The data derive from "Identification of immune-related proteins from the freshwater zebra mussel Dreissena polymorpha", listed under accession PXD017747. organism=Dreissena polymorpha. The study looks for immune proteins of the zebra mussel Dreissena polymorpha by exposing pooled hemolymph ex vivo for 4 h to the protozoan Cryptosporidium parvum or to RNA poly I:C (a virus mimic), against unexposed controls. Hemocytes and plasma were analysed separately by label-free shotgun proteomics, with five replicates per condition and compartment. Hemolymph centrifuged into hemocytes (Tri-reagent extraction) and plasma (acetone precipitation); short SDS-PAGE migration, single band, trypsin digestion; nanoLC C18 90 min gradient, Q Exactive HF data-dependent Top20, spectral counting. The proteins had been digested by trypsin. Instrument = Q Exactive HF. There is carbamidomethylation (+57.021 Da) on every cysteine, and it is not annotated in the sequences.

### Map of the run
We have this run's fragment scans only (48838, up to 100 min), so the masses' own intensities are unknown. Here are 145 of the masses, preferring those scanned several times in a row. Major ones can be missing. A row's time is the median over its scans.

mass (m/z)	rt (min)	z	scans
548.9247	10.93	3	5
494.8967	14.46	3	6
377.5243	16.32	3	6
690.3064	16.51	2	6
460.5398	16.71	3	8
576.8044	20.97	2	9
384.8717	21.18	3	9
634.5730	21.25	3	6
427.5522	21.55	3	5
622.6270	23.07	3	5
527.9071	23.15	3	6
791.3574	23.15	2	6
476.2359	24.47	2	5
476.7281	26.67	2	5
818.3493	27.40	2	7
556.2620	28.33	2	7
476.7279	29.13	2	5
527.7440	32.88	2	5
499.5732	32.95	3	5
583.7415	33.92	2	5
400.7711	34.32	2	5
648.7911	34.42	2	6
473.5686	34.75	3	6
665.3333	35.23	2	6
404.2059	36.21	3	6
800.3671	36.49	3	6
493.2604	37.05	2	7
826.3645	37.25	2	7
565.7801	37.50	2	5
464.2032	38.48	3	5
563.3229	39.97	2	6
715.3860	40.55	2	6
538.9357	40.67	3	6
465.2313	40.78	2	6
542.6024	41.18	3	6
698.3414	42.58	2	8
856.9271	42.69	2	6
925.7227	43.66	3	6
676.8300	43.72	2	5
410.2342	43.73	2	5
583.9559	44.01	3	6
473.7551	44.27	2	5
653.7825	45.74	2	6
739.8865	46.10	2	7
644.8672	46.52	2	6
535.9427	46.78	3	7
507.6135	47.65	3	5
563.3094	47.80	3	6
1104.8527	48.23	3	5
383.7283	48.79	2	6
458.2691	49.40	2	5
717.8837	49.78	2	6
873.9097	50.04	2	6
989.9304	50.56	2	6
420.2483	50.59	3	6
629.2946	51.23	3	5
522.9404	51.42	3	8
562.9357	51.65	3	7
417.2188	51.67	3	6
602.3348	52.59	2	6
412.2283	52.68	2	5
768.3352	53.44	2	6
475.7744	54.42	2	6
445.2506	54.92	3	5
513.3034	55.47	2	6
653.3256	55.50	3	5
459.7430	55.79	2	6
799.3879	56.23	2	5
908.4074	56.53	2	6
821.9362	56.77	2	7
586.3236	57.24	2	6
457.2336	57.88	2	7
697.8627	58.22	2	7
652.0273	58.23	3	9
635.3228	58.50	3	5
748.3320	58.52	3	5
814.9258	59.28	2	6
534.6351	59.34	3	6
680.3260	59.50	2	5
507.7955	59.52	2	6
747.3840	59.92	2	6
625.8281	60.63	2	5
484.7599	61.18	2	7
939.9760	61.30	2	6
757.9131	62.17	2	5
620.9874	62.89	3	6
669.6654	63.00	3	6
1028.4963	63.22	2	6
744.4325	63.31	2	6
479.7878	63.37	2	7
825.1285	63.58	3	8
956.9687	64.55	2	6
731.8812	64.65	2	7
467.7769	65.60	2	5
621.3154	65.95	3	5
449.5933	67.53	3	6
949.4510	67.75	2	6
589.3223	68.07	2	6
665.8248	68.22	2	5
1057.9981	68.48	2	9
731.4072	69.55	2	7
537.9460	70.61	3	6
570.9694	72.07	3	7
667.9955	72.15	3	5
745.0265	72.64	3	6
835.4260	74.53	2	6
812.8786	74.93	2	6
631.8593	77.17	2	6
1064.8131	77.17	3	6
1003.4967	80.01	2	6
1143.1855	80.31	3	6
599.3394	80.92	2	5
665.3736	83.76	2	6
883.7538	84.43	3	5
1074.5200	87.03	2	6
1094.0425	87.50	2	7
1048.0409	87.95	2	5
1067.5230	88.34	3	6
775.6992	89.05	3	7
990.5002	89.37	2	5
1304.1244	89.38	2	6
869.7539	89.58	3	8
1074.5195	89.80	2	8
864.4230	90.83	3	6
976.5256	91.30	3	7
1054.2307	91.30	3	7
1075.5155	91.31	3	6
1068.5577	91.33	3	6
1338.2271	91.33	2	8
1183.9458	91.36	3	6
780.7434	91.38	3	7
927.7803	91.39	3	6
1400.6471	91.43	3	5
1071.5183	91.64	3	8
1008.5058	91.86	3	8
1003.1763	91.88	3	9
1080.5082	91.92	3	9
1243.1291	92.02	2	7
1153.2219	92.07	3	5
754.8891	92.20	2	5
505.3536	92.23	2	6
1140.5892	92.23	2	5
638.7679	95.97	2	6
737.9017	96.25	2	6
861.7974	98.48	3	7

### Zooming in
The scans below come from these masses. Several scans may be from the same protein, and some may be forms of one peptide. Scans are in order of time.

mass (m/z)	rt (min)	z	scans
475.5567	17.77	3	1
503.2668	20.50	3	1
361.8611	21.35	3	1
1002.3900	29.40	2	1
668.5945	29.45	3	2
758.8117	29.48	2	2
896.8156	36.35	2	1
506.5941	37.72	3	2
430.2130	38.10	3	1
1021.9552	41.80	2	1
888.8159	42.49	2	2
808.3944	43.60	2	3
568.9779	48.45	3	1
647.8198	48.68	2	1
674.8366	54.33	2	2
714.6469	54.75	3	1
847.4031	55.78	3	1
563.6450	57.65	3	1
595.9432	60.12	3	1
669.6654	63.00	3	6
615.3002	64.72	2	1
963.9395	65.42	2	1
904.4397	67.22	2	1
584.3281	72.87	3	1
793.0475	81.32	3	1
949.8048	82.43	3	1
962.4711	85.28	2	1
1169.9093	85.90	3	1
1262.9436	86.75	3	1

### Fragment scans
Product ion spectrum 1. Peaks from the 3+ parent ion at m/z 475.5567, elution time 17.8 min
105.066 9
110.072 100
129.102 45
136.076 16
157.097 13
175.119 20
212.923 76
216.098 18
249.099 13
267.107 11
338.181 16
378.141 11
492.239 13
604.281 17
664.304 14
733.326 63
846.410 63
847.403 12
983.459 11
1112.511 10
Best candidate: PSQEHLEEHYR (very strong, 99%)
Explained peaks: 110.072: imm(H), 733.326: y5, 846.410: y6, 175.119: y1, 216.098: internal SQ, 604.281: y4, 338.181: y2, 136.076: imm(Y), 664.304: y10²⁺, 157.097: a2, 249.099: internal EH-H2O, 492.239: y7²⁺, 267.107: internal EH, 983.459: y7, 1112.511: y8

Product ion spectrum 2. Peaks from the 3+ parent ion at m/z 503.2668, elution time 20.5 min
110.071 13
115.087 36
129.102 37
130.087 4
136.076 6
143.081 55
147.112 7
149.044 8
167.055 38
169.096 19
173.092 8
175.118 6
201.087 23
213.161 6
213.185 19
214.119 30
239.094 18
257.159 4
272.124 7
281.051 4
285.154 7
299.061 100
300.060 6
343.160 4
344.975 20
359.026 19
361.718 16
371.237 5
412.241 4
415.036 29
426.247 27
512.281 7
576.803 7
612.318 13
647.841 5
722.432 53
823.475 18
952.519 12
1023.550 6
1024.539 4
Best candidate: AAAAAEAETPAKPGPR (very strong, 99%)
Explained peaks: 143.081: b2, 722.432: y7, 115.087: a2, 214.119: b3, 426.247: y4, 201.087: internal AE, 169.096: internal PA, 823.475: y8, 361.718: y7²⁺, 612.318: y12²⁺, 952.519: y9, 173.092: internal AE-CO, 272.124: internal AAE, 285.154: b4, 576.803: y11²⁺, 512.281: y10²⁺, 1023.550: y10, 175.118: y1, 647.841: y13²⁺, 343.160: internal AAAE, 412.241: y8²⁺, 257.159: a4

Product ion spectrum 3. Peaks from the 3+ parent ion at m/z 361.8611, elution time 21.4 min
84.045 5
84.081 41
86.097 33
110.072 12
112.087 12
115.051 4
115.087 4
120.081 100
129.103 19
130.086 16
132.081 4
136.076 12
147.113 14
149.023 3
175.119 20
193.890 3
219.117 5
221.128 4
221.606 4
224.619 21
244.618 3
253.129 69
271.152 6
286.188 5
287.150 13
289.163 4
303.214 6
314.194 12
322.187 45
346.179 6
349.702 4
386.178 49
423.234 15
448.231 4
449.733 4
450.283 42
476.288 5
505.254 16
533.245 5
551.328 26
Best candidate: GGRDFTFRK (very strong, 99%)
Explained peaks: 120.081: imm(F), 386.178: b4, 450.283: y3, 84.081: imm(K-NH3), 551.328: y4, 129.103: y1-H2O, 505.254: a5, 130.086: y1-NH3, 147.113: y1, 112.087: imm(R-NH3), 303.214: y2, 271.152: b3, 533.245: b5, 286.188: y2-NH3, 349.702: y5²⁺, 115.051: b2

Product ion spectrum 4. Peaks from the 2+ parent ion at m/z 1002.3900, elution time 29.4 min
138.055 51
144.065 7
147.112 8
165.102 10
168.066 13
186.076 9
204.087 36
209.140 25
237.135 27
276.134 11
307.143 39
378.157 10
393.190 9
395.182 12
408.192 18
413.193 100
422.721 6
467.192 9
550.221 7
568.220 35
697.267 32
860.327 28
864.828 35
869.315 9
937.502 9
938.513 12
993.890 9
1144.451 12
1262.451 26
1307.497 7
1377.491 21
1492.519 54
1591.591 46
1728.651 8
Best candidate: FQHVDDCNQYECTCK (very strong, 99%)
Explained peaks: 413.193: b3, 1492.519: y11, 1591.591: y12, 307.143: y2, 568.220: y4, 864.828: y13²⁺, 697.267: y5, 860.327: y6, 237.135: internal HV, 1262.451: y9, 209.140: internal HV-CO, 1377.491: y10, 408.192: y3, 1144.451: b9, 395.182: b3-H2O, 276.134: b2, 993.890: prec-NH3²⁺, 467.192: internal HVDD, 147.112: y1, 1728.651: y13, 1307.497: b10, 550.221: y4-H2O

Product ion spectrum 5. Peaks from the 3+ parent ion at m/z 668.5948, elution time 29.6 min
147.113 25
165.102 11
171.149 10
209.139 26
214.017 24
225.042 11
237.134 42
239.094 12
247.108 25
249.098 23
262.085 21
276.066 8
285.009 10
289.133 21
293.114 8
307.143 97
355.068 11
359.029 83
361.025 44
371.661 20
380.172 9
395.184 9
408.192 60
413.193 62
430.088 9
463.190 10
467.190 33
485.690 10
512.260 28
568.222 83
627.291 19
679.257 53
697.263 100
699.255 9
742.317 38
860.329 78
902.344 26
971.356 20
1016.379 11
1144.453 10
The same neutral mass as scan 4, at another charge and at about the same time. Recurring here: scan 4's b3, b9, y1, y2, y3, y4, y5 and y6.
Best candidate: FQHVDDCNQYECTCK (very strong, 99%)
Explained peaks: 697.263: y5, 307.143: y2, 568.222: y4, 860.329: y6, 413.193: b3, 408.192: y3, 679.257: y5-H2O, 237.134: internal HV, 742.317: b6, 467.190: internal HVDD, 512.260: b4, 902.344: b7, 209.139: internal HV-CO, 147.113: y1, 262.085: internal CT, 289.133: y2-H2O, 971.356: y7-NH3, 371.661: b6²⁺, 627.291: b5, 1016.379: b8, 485.690: y7-H2O²⁺, 1144.453: b9, 395.184: b3-H2O, 276.066: internal DC, 293.114: internal YE

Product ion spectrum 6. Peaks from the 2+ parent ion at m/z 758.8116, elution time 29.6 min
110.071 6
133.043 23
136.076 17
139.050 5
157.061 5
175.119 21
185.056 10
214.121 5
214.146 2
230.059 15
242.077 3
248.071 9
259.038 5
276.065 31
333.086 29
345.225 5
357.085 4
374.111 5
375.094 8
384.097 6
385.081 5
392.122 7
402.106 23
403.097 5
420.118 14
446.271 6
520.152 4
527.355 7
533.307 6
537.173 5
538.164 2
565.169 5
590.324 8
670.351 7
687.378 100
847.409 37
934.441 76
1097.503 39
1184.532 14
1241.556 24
Best candidate: CDGSYSCPGSTAVR (very strong, 99%)
Explained peaks: 687.378: y7, 934.441: y9, 1097.503: y10, 847.409: y8, 276.065: b2, 333.086: b3, 1241.556: y12, 402.106: b4-H2O, 133.043: a1, 175.119: y1, 136.076: imm(Y), 420.118: b4, 1184.532: y11, 248.071: a2, 590.324: y6, 670.351: y7-NH3, 392.122: a4, 446.271: y4, 533.307: y5, 565.169: b5-H2O, 345.225: y3

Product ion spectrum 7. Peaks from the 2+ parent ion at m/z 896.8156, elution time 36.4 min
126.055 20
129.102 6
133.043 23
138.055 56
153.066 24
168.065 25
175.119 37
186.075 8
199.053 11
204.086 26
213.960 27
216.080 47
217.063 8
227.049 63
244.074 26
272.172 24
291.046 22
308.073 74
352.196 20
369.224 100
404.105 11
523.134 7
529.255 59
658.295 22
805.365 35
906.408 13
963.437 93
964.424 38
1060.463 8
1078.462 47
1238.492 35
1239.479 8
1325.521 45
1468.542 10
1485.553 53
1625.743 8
Best candidate: CM(ox)CSCDGTFECPPR (very strong, 99%)
Explained peaks: 369.224: y3, 963.437: y8, 308.073: b2, 529.255: y4, 1485.553: y12, 1078.462: y9, 1325.521: y11, 175.119: y1, 1238.492: y10, 805.365: y6, 244.074: b2-CH4SO, 272.172: y2, 133.043: a1, 658.295: y5, 352.196: y3-NH3, 906.408: y7, 404.105: b3-CH4SO

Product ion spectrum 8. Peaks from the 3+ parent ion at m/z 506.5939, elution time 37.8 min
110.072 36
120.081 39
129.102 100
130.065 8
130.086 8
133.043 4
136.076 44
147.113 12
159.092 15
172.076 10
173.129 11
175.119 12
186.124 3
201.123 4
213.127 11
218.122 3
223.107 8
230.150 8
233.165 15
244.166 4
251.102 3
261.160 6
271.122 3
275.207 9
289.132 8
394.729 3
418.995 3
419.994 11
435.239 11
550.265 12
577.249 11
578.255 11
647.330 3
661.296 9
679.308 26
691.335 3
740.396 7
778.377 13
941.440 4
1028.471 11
Best candidate: TKLFSYVEDCKK (very strong, 99%)
Explained peaks: 129.102: y1-H2O, 136.076: imm(Y), 120.081: imm(F), 679.308: y5, 233.165: internal LF-CO, 778.377: y6, 147.113: y1, 550.265: y4, 435.239: y3, 1028.471: y8, 661.296: y5-H2O, 275.207: y2, 230.150: b2, 130.086: y1-NH3, 223.107: internal SY-CO, 289.132: internal CK, 740.396: b6, 261.160: internal LF, 133.043: imm(C(cam)), 941.440: y7, 251.102: internal SY, 218.122: y3²⁺

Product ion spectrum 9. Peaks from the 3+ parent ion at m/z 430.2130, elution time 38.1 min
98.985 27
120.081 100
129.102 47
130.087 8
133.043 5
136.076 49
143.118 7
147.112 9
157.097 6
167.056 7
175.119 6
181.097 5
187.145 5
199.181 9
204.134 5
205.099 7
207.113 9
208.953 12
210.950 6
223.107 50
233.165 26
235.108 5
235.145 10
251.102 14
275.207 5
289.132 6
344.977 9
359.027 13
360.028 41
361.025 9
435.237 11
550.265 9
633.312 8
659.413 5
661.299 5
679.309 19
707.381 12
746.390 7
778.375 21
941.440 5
Against scan 8, this peptide measures about 229.14 Da lighter. Shared peaks include that scan's y1, y2, y3, y4, y5, y6 and y7.
Best candidate: LFSYVEDCKK (very strong, 99%)
Explained peaks: 120.081: imm(F), 223.107: internal SY-CO, 136.076: imm(Y), 129.102: y1-H2O, 233.165: a2, 778.375: y6, 679.309: y5, 251.102: internal SY, 435.237: y3, 147.112: y1, 550.265: y4, 207.113: internal FS-CO, 130.087: y1-NH3, 289.132: internal CK, 235.108: internal FS, 941.440: y7, 275.207: y2, 661.299: y5-H2O, 133.043: imm(C(cam))

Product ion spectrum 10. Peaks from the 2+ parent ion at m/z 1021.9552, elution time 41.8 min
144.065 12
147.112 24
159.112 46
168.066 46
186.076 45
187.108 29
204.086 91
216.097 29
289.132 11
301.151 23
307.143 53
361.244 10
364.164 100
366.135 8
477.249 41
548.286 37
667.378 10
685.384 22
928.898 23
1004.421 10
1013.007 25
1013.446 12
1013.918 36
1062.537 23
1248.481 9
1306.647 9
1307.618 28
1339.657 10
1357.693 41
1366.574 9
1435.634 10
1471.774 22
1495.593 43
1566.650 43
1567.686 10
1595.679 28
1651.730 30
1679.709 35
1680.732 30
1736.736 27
Best candidate: SVNFCEEDRQTEALGCK (strong, 90%)
Explained peaks: 364.164: y3, 307.143: y2, 159.112: a2, 1566.650: b13, 477.249: y4, 548.286: y5, 187.108: b2, 1595.679: y13, 147.112: y1, 1062.537: y9, 928.898: y15²⁺, 301.151: b3, 289.132: y2-H2O, 1366.574: b11

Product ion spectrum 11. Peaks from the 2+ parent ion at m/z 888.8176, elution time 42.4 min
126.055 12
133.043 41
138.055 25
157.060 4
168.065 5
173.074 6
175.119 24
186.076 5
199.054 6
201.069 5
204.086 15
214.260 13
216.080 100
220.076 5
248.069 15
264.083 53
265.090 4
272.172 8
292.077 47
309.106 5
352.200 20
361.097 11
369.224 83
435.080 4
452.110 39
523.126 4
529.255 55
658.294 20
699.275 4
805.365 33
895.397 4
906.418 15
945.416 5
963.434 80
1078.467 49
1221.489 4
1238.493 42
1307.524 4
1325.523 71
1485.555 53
Relative to scan 7, this peptide measures about 16.00 Da lighter. Shared peaks include that scan's y5, y6, y7, y8, y9, y10, y11 and y12. Moved by the same mass: that scan's b2 to 292.077.
Best candidate: CMCSCDGTFECPPR (very strong, 99%)
Explained peaks: 369.224: y3, 963.434: y8, 1325.523: y11, 529.255: y4, 264.083: a2, 1485.555: y12, 1078.467: y9, 292.077: b2, 1238.493: y10, 133.043: a1, 452.110: b3, 805.365: y6, 175.119: y1, 352.200: y3-NH3, 658.294: y5, 248.069: internal CS, 906.418: y7, 272.172: y2, 945.416: y8-H2O, 220.076: internal CS-CO, 523.126: internal CSCD, 1307.524: y11-H2O

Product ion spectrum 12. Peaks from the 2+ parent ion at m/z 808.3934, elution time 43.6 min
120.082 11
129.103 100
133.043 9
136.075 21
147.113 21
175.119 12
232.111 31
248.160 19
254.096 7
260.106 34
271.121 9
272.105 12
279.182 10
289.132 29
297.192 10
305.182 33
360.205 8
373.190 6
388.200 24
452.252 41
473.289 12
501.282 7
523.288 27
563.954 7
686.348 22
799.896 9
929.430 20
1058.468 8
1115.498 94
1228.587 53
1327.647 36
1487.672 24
Best candidate: KCVIGENEYAFGTK (very strong, 99%)
Explained peaks: 129.103: y1-H2O, 1115.498: y10, 1228.587: y11, 452.252: y4, 1327.647: y12, 260.106: internal CV, 305.182: y3, 232.111: internal CV-CO, 289.132: b2, 523.288: y5, 1487.672: y13, 388.200: b3, 686.348: y6, 147.113: y1, 136.075: imm(Y), 929.430: y8, 248.160: y2, 272.105: b2-NH3, 473.289: a4, 120.082: imm(F), 271.121: b2-H2O, 133.043: imm(C(cam)), 360.205: a3, 1058.468: y9, 501.282: b4, 373.190: internal CVI

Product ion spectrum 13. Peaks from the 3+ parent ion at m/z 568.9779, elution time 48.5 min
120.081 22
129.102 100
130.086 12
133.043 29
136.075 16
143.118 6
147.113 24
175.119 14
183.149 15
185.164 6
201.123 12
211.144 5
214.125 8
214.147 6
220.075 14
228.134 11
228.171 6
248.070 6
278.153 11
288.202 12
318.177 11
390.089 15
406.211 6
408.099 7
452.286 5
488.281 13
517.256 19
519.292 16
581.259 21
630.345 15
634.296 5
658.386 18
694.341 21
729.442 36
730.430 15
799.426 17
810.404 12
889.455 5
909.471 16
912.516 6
Best candidate: LNTNKVEIVIGM(ox)TEK (strong, 90%)
Explained peaks: 129.102: y1-H2O, 147.113: y1, 694.341: y6, 581.259: y5, 799.426: b7, 630.345: y6-CH4SO, 130.086: y1-NH3, 228.134: b2, 912.516: b8

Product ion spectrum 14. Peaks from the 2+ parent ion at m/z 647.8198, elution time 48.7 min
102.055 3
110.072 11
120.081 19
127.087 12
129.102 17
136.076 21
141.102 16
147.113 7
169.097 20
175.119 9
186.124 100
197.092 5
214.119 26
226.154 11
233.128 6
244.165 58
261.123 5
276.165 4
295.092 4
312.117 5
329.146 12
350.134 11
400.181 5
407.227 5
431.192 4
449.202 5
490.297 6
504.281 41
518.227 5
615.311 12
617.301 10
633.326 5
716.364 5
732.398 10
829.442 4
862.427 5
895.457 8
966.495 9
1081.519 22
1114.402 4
Best candidate: NVDAYVEPYPK (very strong, 99%)
Explained peaks: 186.124: a2, 244.165: y2, 504.281: y4, 214.119: b2, 1081.519: y9, 136.076: imm(Y), 129.102: y1-H2O, 329.146: b3, 615.311: y5-H2O, 226.154: y2-H2O, 350.134: internal DAY, 732.398: y6, 966.495: y8, 895.457: y7, 147.113: y1, 233.128: internal PY-CO, 633.326: y5, 197.092: b2-NH3, 449.202: internal VDAY, 261.123: internal PY, 407.227: y3, 400.181: b4, 312.117: b3-NH3, 102.055: imm(E)

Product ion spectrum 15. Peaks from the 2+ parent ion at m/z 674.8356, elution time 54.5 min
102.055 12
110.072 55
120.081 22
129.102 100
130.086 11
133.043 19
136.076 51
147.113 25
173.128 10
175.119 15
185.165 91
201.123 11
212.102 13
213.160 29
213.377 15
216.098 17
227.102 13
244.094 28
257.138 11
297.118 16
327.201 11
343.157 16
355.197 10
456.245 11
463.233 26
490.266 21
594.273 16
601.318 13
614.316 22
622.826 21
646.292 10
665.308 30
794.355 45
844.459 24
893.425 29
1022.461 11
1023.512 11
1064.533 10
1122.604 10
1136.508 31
Best candidate: VINEVEAMGGMAK (very strong, 99%)
Explained peaks: 129.102: y1-H2O, 185.165: a2, 794.355: y8, 1136.508: y11, 665.308: y7, 893.425: y9, 213.160: b2, 244.094: internal NE, 463.233: y5, 147.113: y1, 216.098: internal NE-CO, 594.273: y6, 102.055: imm(E), 130.086: y1-NH3, 201.123: y2-NH3, 327.201: b3, 1022.461: y10, 456.245: b4

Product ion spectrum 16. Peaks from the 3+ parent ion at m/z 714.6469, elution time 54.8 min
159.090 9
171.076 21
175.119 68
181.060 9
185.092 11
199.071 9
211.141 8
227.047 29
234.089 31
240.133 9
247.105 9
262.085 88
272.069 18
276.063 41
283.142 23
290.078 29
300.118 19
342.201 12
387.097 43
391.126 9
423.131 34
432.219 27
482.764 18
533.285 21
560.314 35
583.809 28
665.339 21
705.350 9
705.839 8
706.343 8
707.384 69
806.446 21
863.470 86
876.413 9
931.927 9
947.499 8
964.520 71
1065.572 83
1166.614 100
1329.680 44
Best candidate: none found

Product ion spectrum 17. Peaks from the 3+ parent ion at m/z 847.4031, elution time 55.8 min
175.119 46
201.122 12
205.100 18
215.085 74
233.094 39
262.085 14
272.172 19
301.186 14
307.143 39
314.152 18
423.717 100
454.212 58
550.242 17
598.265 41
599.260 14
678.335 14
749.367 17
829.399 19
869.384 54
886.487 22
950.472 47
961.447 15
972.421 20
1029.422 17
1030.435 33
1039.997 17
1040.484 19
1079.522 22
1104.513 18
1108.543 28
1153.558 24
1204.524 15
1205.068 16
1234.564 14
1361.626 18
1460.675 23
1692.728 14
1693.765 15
Best candidate: MTVQTCDRPDLIFDPAKNTCR with an M+2 precursor (strong, 90%)
Explained peaks: 423.717: y7²⁺, 215.085: b2-H2O, 175.119: y1, 233.094: b2, 1153.558: y19²⁺, 829.399: y7-NH3, 314.152: b3-H2O, 205.100: a2, 1039.997: y17²⁺, 550.242: y4, 749.367: y6, 961.447: y8, 1204.524: b10, 678.335: y5, 262.085: internal TC, 201.122: internal TV

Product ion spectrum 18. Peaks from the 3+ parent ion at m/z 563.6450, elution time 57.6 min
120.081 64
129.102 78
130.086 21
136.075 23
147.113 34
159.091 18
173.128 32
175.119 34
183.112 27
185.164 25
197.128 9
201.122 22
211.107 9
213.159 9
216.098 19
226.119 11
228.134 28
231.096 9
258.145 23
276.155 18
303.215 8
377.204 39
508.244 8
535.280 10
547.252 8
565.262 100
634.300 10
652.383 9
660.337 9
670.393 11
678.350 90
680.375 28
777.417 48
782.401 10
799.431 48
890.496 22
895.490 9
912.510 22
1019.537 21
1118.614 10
Compared with scan 13, this peptide measures about 16.00 Da lighter. Recurring here: that scan's b2, b7, b8 and y1. Shifted by that mass: scan 13's y5 to 565.262, y6 to 678.350.
Best candidate: LNTNKVEIVIGMTEK (very strong, 99%)
Explained peaks: 565.262: y5, 678.350: y6, 129.102: y1-H2O, 799.431: b7, 777.417: y7, 377.204: y3, 147.113: y1, 228.134: b2, 185.164: internal IV-CO, 258.145: y2-H2O, 912.510: b8, 890.496: y8, 1019.537: y9, 130.086: y1-NH3, 216.098: internal NT, 276.155: y2, 670.393: b6, 782.401: b7-NH3, 1118.614: y10, 652.383: b6-H2O, 895.490: b8-NH3, 231.096: internal TE, 660.337: y6-H2O, 211.107: b2-NH3, 213.159: internal IV, 508.244: y4, 547.252: y5-H2O

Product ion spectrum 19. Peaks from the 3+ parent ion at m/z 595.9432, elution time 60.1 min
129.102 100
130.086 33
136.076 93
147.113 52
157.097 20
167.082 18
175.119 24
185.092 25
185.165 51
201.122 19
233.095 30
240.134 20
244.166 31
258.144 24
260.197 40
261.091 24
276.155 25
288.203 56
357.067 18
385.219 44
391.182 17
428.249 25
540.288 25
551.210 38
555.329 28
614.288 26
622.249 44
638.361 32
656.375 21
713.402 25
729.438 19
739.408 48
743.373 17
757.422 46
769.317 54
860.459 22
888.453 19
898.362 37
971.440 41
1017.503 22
Best candidate: not identified

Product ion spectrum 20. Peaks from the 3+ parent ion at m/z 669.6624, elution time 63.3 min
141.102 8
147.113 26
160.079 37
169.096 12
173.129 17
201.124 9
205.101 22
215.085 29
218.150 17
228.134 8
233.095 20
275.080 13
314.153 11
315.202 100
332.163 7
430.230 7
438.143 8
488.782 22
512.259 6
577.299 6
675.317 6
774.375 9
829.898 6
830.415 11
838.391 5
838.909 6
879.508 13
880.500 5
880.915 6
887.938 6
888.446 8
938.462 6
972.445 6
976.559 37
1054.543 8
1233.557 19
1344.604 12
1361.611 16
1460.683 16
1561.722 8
Best candidate: MTVQTCDRPDLIFDPAK (very strong, 99%)
Explained peaks: 315.202: y3, 215.085: b2-H2O, 147.113: y1, 205.101: a2, 233.095: b2, 218.150: y2, 169.096: internal PA, 314.153: b3-H2O, 201.124: y2-NH3, 774.375: y13²⁺, 141.102: internal PA-CO, 228.134: internal VQ, 888.446: y15²⁺ M+1, 332.163: b3, 430.230: y4, 829.898: y14-NH3²⁺, 887.938: y15²⁺, 938.462: y16²⁺, 577.299: y5

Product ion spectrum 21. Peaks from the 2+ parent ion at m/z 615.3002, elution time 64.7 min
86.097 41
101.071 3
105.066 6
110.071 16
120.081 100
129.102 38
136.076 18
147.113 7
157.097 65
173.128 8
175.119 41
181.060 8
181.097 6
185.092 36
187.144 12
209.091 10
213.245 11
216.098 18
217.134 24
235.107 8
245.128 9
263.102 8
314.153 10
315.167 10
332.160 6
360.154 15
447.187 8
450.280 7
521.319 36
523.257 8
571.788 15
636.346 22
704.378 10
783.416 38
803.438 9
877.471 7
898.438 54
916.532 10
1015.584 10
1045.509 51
Best candidate: SPFDFDAFKR (very strong, 99%)
Explained peaks: 120.081: imm(F), 157.097: a2, 898.438: y7, 1045.509: y8, 175.119: y1, 783.416: y6, 185.092: b2, 521.319: y4, 217.134: internal PF-CO, 636.346: y5, 571.788: y9²⁺, 360.154: internal PFD, 314.153: b3-H2O, 245.128: internal PF, 447.187: b4, 235.107: internal FD-CO, 263.102: internal FD, 523.257: y8²⁺, 450.280: y3, 332.160: b3

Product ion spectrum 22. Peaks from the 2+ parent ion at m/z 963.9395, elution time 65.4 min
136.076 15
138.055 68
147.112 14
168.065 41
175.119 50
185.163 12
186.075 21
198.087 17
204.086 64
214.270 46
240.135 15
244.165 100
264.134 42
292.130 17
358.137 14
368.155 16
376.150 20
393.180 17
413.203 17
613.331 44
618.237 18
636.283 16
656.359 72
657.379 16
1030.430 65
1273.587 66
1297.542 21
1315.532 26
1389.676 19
Best candidate: QYTFNPSCCLPVTDPK (strong, 90%)
Explained peaks: 244.165: y2, 656.359: y6, 1273.587: y11, 264.134: a2, 376.150: b3-NH3, 618.237: internal PSCCL, 413.203: internal PVTD, 292.130: b2, 393.180: b3, 636.283: b5-H2O, 136.076: imm(Y), 147.112: y1

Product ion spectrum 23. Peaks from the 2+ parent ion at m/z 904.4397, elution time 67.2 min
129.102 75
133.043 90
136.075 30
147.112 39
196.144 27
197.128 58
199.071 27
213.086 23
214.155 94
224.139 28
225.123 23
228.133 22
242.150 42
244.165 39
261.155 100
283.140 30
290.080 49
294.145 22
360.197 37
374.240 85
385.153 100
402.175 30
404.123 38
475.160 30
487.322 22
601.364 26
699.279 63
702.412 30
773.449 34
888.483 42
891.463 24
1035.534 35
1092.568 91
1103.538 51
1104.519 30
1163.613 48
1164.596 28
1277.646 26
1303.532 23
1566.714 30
Best candidate: QLCENAGFDATNILNK (very strong, 99%)
Explained peaks: 385.153: b3-NH3, 261.155: y2, 214.155: a2, 1092.568: y10, 133.043: imm(C(cam)), 374.240: y3, 129.102: y1-H2O, 699.279: b6-NH3, 290.080: internal CE, 1163.613: y11, 888.483: y8, 242.150: b2, 147.112: y1, 404.123: internal CEN, 1035.534: y9, 773.449: y7, 702.412: y6, 402.175: b3, 475.160: internal CENA, 1566.714: y14, 224.139: b2-H2O, 1277.646: y12, 601.364: y5, 225.123: b2-NH3, 1303.532: b12-H2O, 228.133: internal NI, 487.322: y4

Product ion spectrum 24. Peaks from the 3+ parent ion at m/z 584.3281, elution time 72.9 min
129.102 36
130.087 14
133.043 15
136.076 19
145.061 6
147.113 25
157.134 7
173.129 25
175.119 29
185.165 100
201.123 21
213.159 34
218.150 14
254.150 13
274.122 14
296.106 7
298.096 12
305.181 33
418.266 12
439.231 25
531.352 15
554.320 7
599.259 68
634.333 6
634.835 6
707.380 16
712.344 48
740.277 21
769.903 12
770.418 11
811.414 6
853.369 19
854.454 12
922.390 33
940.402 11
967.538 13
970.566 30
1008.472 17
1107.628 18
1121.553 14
Best candidate: VLASICHGPWVLISAK (very strong, 99%)
Explained peaks: 185.165: a2, 129.102: y1-H2O, 213.159: b2, 305.181: y3, 970.566: y9, 147.113: y1, 201.123: y2-NH3, 1107.628: y10, 133.043: imm(C(cam)), 531.352: y5, 218.150: y2, 130.087: y1-NH3, 1121.553: b10, 274.122: internal IC, 418.266: y4, 298.096: internal CH, 769.903: y14²⁺, 554.320: y10²⁺, 634.835: y11²⁺ M+1, 634.333: y11²⁺
Likely interfering peptide: DGDLSHDLSVLCYTR (3+, m/z 584.27): 175.119: y1, 439.231: y3, 599.259: y4, 712.344: y5, 811.414: y6, 853.369: b8, 940.402: b9

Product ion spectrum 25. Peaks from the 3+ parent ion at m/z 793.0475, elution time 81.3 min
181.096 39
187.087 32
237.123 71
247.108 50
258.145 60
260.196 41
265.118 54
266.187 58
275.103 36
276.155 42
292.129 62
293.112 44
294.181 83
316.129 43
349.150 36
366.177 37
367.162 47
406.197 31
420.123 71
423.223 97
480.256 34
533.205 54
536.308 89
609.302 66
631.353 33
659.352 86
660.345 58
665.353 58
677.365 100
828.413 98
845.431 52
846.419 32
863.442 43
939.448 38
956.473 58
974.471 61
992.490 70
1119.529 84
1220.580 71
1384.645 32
Best candidate: none found

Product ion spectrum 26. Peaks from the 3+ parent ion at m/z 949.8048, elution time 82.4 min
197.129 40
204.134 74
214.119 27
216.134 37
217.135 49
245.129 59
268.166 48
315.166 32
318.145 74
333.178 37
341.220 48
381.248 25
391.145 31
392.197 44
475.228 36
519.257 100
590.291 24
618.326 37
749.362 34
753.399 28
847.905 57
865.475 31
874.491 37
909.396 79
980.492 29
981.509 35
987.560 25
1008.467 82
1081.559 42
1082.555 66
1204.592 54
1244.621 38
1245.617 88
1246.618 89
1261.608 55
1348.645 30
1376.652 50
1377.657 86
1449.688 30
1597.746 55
Best candidate: SKPFFPGLITYM(ox)TSGPVVCMVWEGK (very strong, 99%)
Explained peaks: 519.257: y4, 1008.467: y8, 909.396: y7, 204.134: y2, 1261.608: y11, 1204.592: y10, 268.166: internal PGL, 392.197: internal PFF, 874.491: b8, 216.134: b2, 333.178: y3, 618.326: y5, 749.362: y6, 315.166: y3-H2O, 391.145: internal VCM, 1449.688: y13, 1348.645: y12, 381.248: internal PGLI, 987.560: b9

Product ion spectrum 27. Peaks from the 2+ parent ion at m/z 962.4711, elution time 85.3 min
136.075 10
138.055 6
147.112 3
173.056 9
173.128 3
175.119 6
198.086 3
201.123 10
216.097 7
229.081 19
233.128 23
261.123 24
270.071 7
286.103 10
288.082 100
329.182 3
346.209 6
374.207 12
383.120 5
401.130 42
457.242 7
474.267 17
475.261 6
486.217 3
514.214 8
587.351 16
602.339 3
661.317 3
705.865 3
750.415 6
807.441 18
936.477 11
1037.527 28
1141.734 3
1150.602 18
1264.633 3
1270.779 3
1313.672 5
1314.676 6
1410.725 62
Best candidate: (ac)-ADGDIPYLTEGYLGAQAK (very strong, 99%)
Explained peaks: 288.082: internal DGD, 1410.725: y13, 401.130: b4, 1037.527: y10, 261.123: internal PY, 233.128: internal PY-CO, 229.081: b2, 807.441: y8, 1150.602: y11, 474.267: y5, 587.351: y6, 374.207: internal IPY, 936.477: y9, 201.123: y2-NH3, 136.075: imm(Y), 286.103: b3, 173.056: internal DG, 514.214: b5, 457.242: y5-NH3, 1314.676: y12 M+1, 346.209: y3, 750.415: y7, 383.120: b4-H2O, 1313.672: y12, 486.217: a5, 147.112: y1, 329.182: y3-NH3, 661.317: internal PYLTEG, 705.865: y13²⁺

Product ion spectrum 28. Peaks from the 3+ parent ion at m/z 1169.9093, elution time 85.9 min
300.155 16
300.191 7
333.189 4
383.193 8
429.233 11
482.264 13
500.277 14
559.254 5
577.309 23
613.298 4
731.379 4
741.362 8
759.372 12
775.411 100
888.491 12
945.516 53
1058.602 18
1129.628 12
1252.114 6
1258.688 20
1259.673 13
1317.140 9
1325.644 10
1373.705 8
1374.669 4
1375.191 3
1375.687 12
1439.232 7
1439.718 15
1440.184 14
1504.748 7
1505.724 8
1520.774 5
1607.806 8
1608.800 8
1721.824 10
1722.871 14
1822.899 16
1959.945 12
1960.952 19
Best candidate: TVVEAMGAVFGGTQSLHTNSFDEALGLPTPFSAR (very strong, 99%)
Explained peaks: 775.411: y7, 945.516: y9, 577.309: y5, 1258.688: y12, 1960.952: y18 M+1, 1058.602: y10, 1822.899: y17, 300.155: internal VEA, 500.277: b5, 482.264: b5-H2O, 888.491: y8, 1959.945: y18, 759.372: b8, 1129.628: y11, 429.233: b4, 1325.644: y25²⁺, 1721.824: y16, 1317.140: y25-NH3²⁺, 1608.800: y15 M+1, 1373.705: y13, 741.362: b8-H2O, 1505.724: b30-H2O²⁺, 1607.806: y15, 1439.232: y28²⁺, 1504.748: y29²⁺, 300.191: b3, 1252.114: y24²⁺, 1520.774: y14, 731.379: a8, 613.298: b6-H2O, 333.189: y3, 1375.191: y26²⁺

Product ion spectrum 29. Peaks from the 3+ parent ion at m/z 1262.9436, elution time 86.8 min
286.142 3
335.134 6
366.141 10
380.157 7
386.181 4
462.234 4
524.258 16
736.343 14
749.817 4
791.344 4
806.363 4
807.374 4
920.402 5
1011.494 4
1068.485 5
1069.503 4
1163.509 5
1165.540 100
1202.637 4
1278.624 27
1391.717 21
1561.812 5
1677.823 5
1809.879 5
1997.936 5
Best candidate: NGYPCKAEYGIDEIQAADIDGLIIPGGFAPDYWR with an M+2 precursor (strong, 90%)
Explained peaks: 1165.540: y10, 1278.624: y11, 1391.717: y12, 524.258: y3, 736.343: y5, 335.134: b3, 1068.485: y9, 1561.812: y14, 920.402: b8, 791.344: b7, 807.374: y6, 286.142: internal GID

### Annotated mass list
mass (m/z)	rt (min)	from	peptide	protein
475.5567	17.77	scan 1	PSQEHLEEHYR	Nucleoside diphosphate kinase (A0A9D4KPC5)
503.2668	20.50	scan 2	AAAAAEAETPAKPGPR	Staphylococcal nuclease domain-containing protein 1 (A0A9D4CJC2)
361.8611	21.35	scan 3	GGRDFTFRK	Uncharacterized protein (A0A9D4RH80)
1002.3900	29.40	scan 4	FQHVDDCNQYECTCK	Uncharacterized protein (A0A9D4RH80)
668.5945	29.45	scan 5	FQHVDDCNQYECTCK	Uncharacterized protein (A0A9D4RH80)
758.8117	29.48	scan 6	CDGSYSCPGSTAVR	Uncharacterized protein (A0A9D4RH80)
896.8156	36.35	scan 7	CM(ox)CSCDGTFECPPR	Uncharacterized protein (A0A9D4RH80)
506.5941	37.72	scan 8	TKLFSYVEDCKK	Uncharacterized protein (A0A9D4RH80)
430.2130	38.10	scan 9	LFSYVEDCKK	Uncharacterized protein (A0A9D4RH80)
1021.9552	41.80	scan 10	SVNFCEEDRQTEALGCK	Uncharacterized protein (A0A9D4RH80)
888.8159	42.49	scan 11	CMCSCDGTFECPPR	Uncharacterized protein (A0A9D4RH80)
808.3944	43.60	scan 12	KCVIGENEYAFGTK	Uncharacterized protein (A0A9D4RH80)
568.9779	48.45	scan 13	LNTNKVEIVIGM(ox)TEK	KY-like immunoglobulin-like domain-containing protein (A0A9D4LBM9)
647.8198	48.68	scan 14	NVDAYVEPYPK	KY-like immunoglobulin-like domain-containing protein (A0A9D4LBM9)
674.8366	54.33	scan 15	VINEVEAMGGMAK	methylmalonyl-CoA mutase (A0A9D4C2V9)
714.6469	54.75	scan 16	not assigned	-
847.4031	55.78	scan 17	MTVQTCDRPDLIFDPAKNTCR with an M+2 precursor	Uncharacterized protein (A0A9D4RH80)
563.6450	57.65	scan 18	LNTNKVEIVIGMTEK	KY-like immunoglobulin-like domain-containing protein (A0A9D4LBM9)
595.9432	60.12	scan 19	not assigned	-
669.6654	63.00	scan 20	MTVQTCDRPDLIFDPAK	Uncharacterized protein (A0A9D4RH80)
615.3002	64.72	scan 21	SPFDFDAFKR	Elongation factor-1 gamma (A0A9D4L4W7)
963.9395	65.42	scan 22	QYTFNPSCCLPVTDPK	RING-type E3 ubiquitin transferase (A0A9D4MPV5)
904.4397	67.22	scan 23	QLCENAGFDATNILNK	TCP-1-eta (A0A9D4R5Q7)
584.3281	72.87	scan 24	VLASICHGPWVLISAK	DJ-1/PfpI domain-containing protein (A0A9D4DUK1)
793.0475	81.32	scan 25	not assigned	-
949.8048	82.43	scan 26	SKPFFPGLITYM(ox)TSGPVVCMVWEGK	Nucleoside diphosphate kinase (A0A9D4KPC5)
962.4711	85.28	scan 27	(ac)-ADGDIPYLTEGYLGAQAK	KY-like immunoglobulin-like domain-containing protein (A0A9D4LBM9)
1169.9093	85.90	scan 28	TVVEAMGAVFGGTQSLHTNSFDEALGLPTPFSAR	methylmalonyl-CoA mutase (A0A9D4C2V9)
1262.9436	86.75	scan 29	NGYPCKAEYGIDEIQAADIDGLIIPGGFAPDYWR with an M+2 precursor	DJ-1/PfpI domain-containing protein (A0A9D4DUK1)

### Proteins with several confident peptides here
- Scans 1 and 26: 2 peptides of Nucleoside diphosphate kinase (DPMN_116739, A0A9D4KPC5). These scans cover residues 45-55 and 59-83 of its 154 residues.
- Scans 3, 4, 5, 6, 7, 8, 9, 10, 11, 12, 17 and 20: 10 peptides of Uncharacterized protein (DPMN_031324, A0A9D4RH80). These scans cover residues 2744-2821, 2980-2988, 3010-3026 and 3034-3045 of its 3067 residues.
- Scans 13, 14, 18 and 27: 3 peptides of KY-like immunoglobulin-like domain-containing protein (DPMN_098175, A0A9D4LBM9). These scans cover residues 2-19, 37-51 and 120-130 of its 223 residues.
- Scans 15 and 28: 2 peptides of methylmalonyl-CoA mutase (DPMN_058799, A0A9D4C2V9). These scans cover residues 378-411 and 453-465 of its 759 residues.
- Scans 24 and 29: 2 peptides of DJ-1/PfpI domain-containing protein (DPMN_169386, A0A9D4DUK1). These scans cover residues 48-81 and 99-114 of its 171 residues.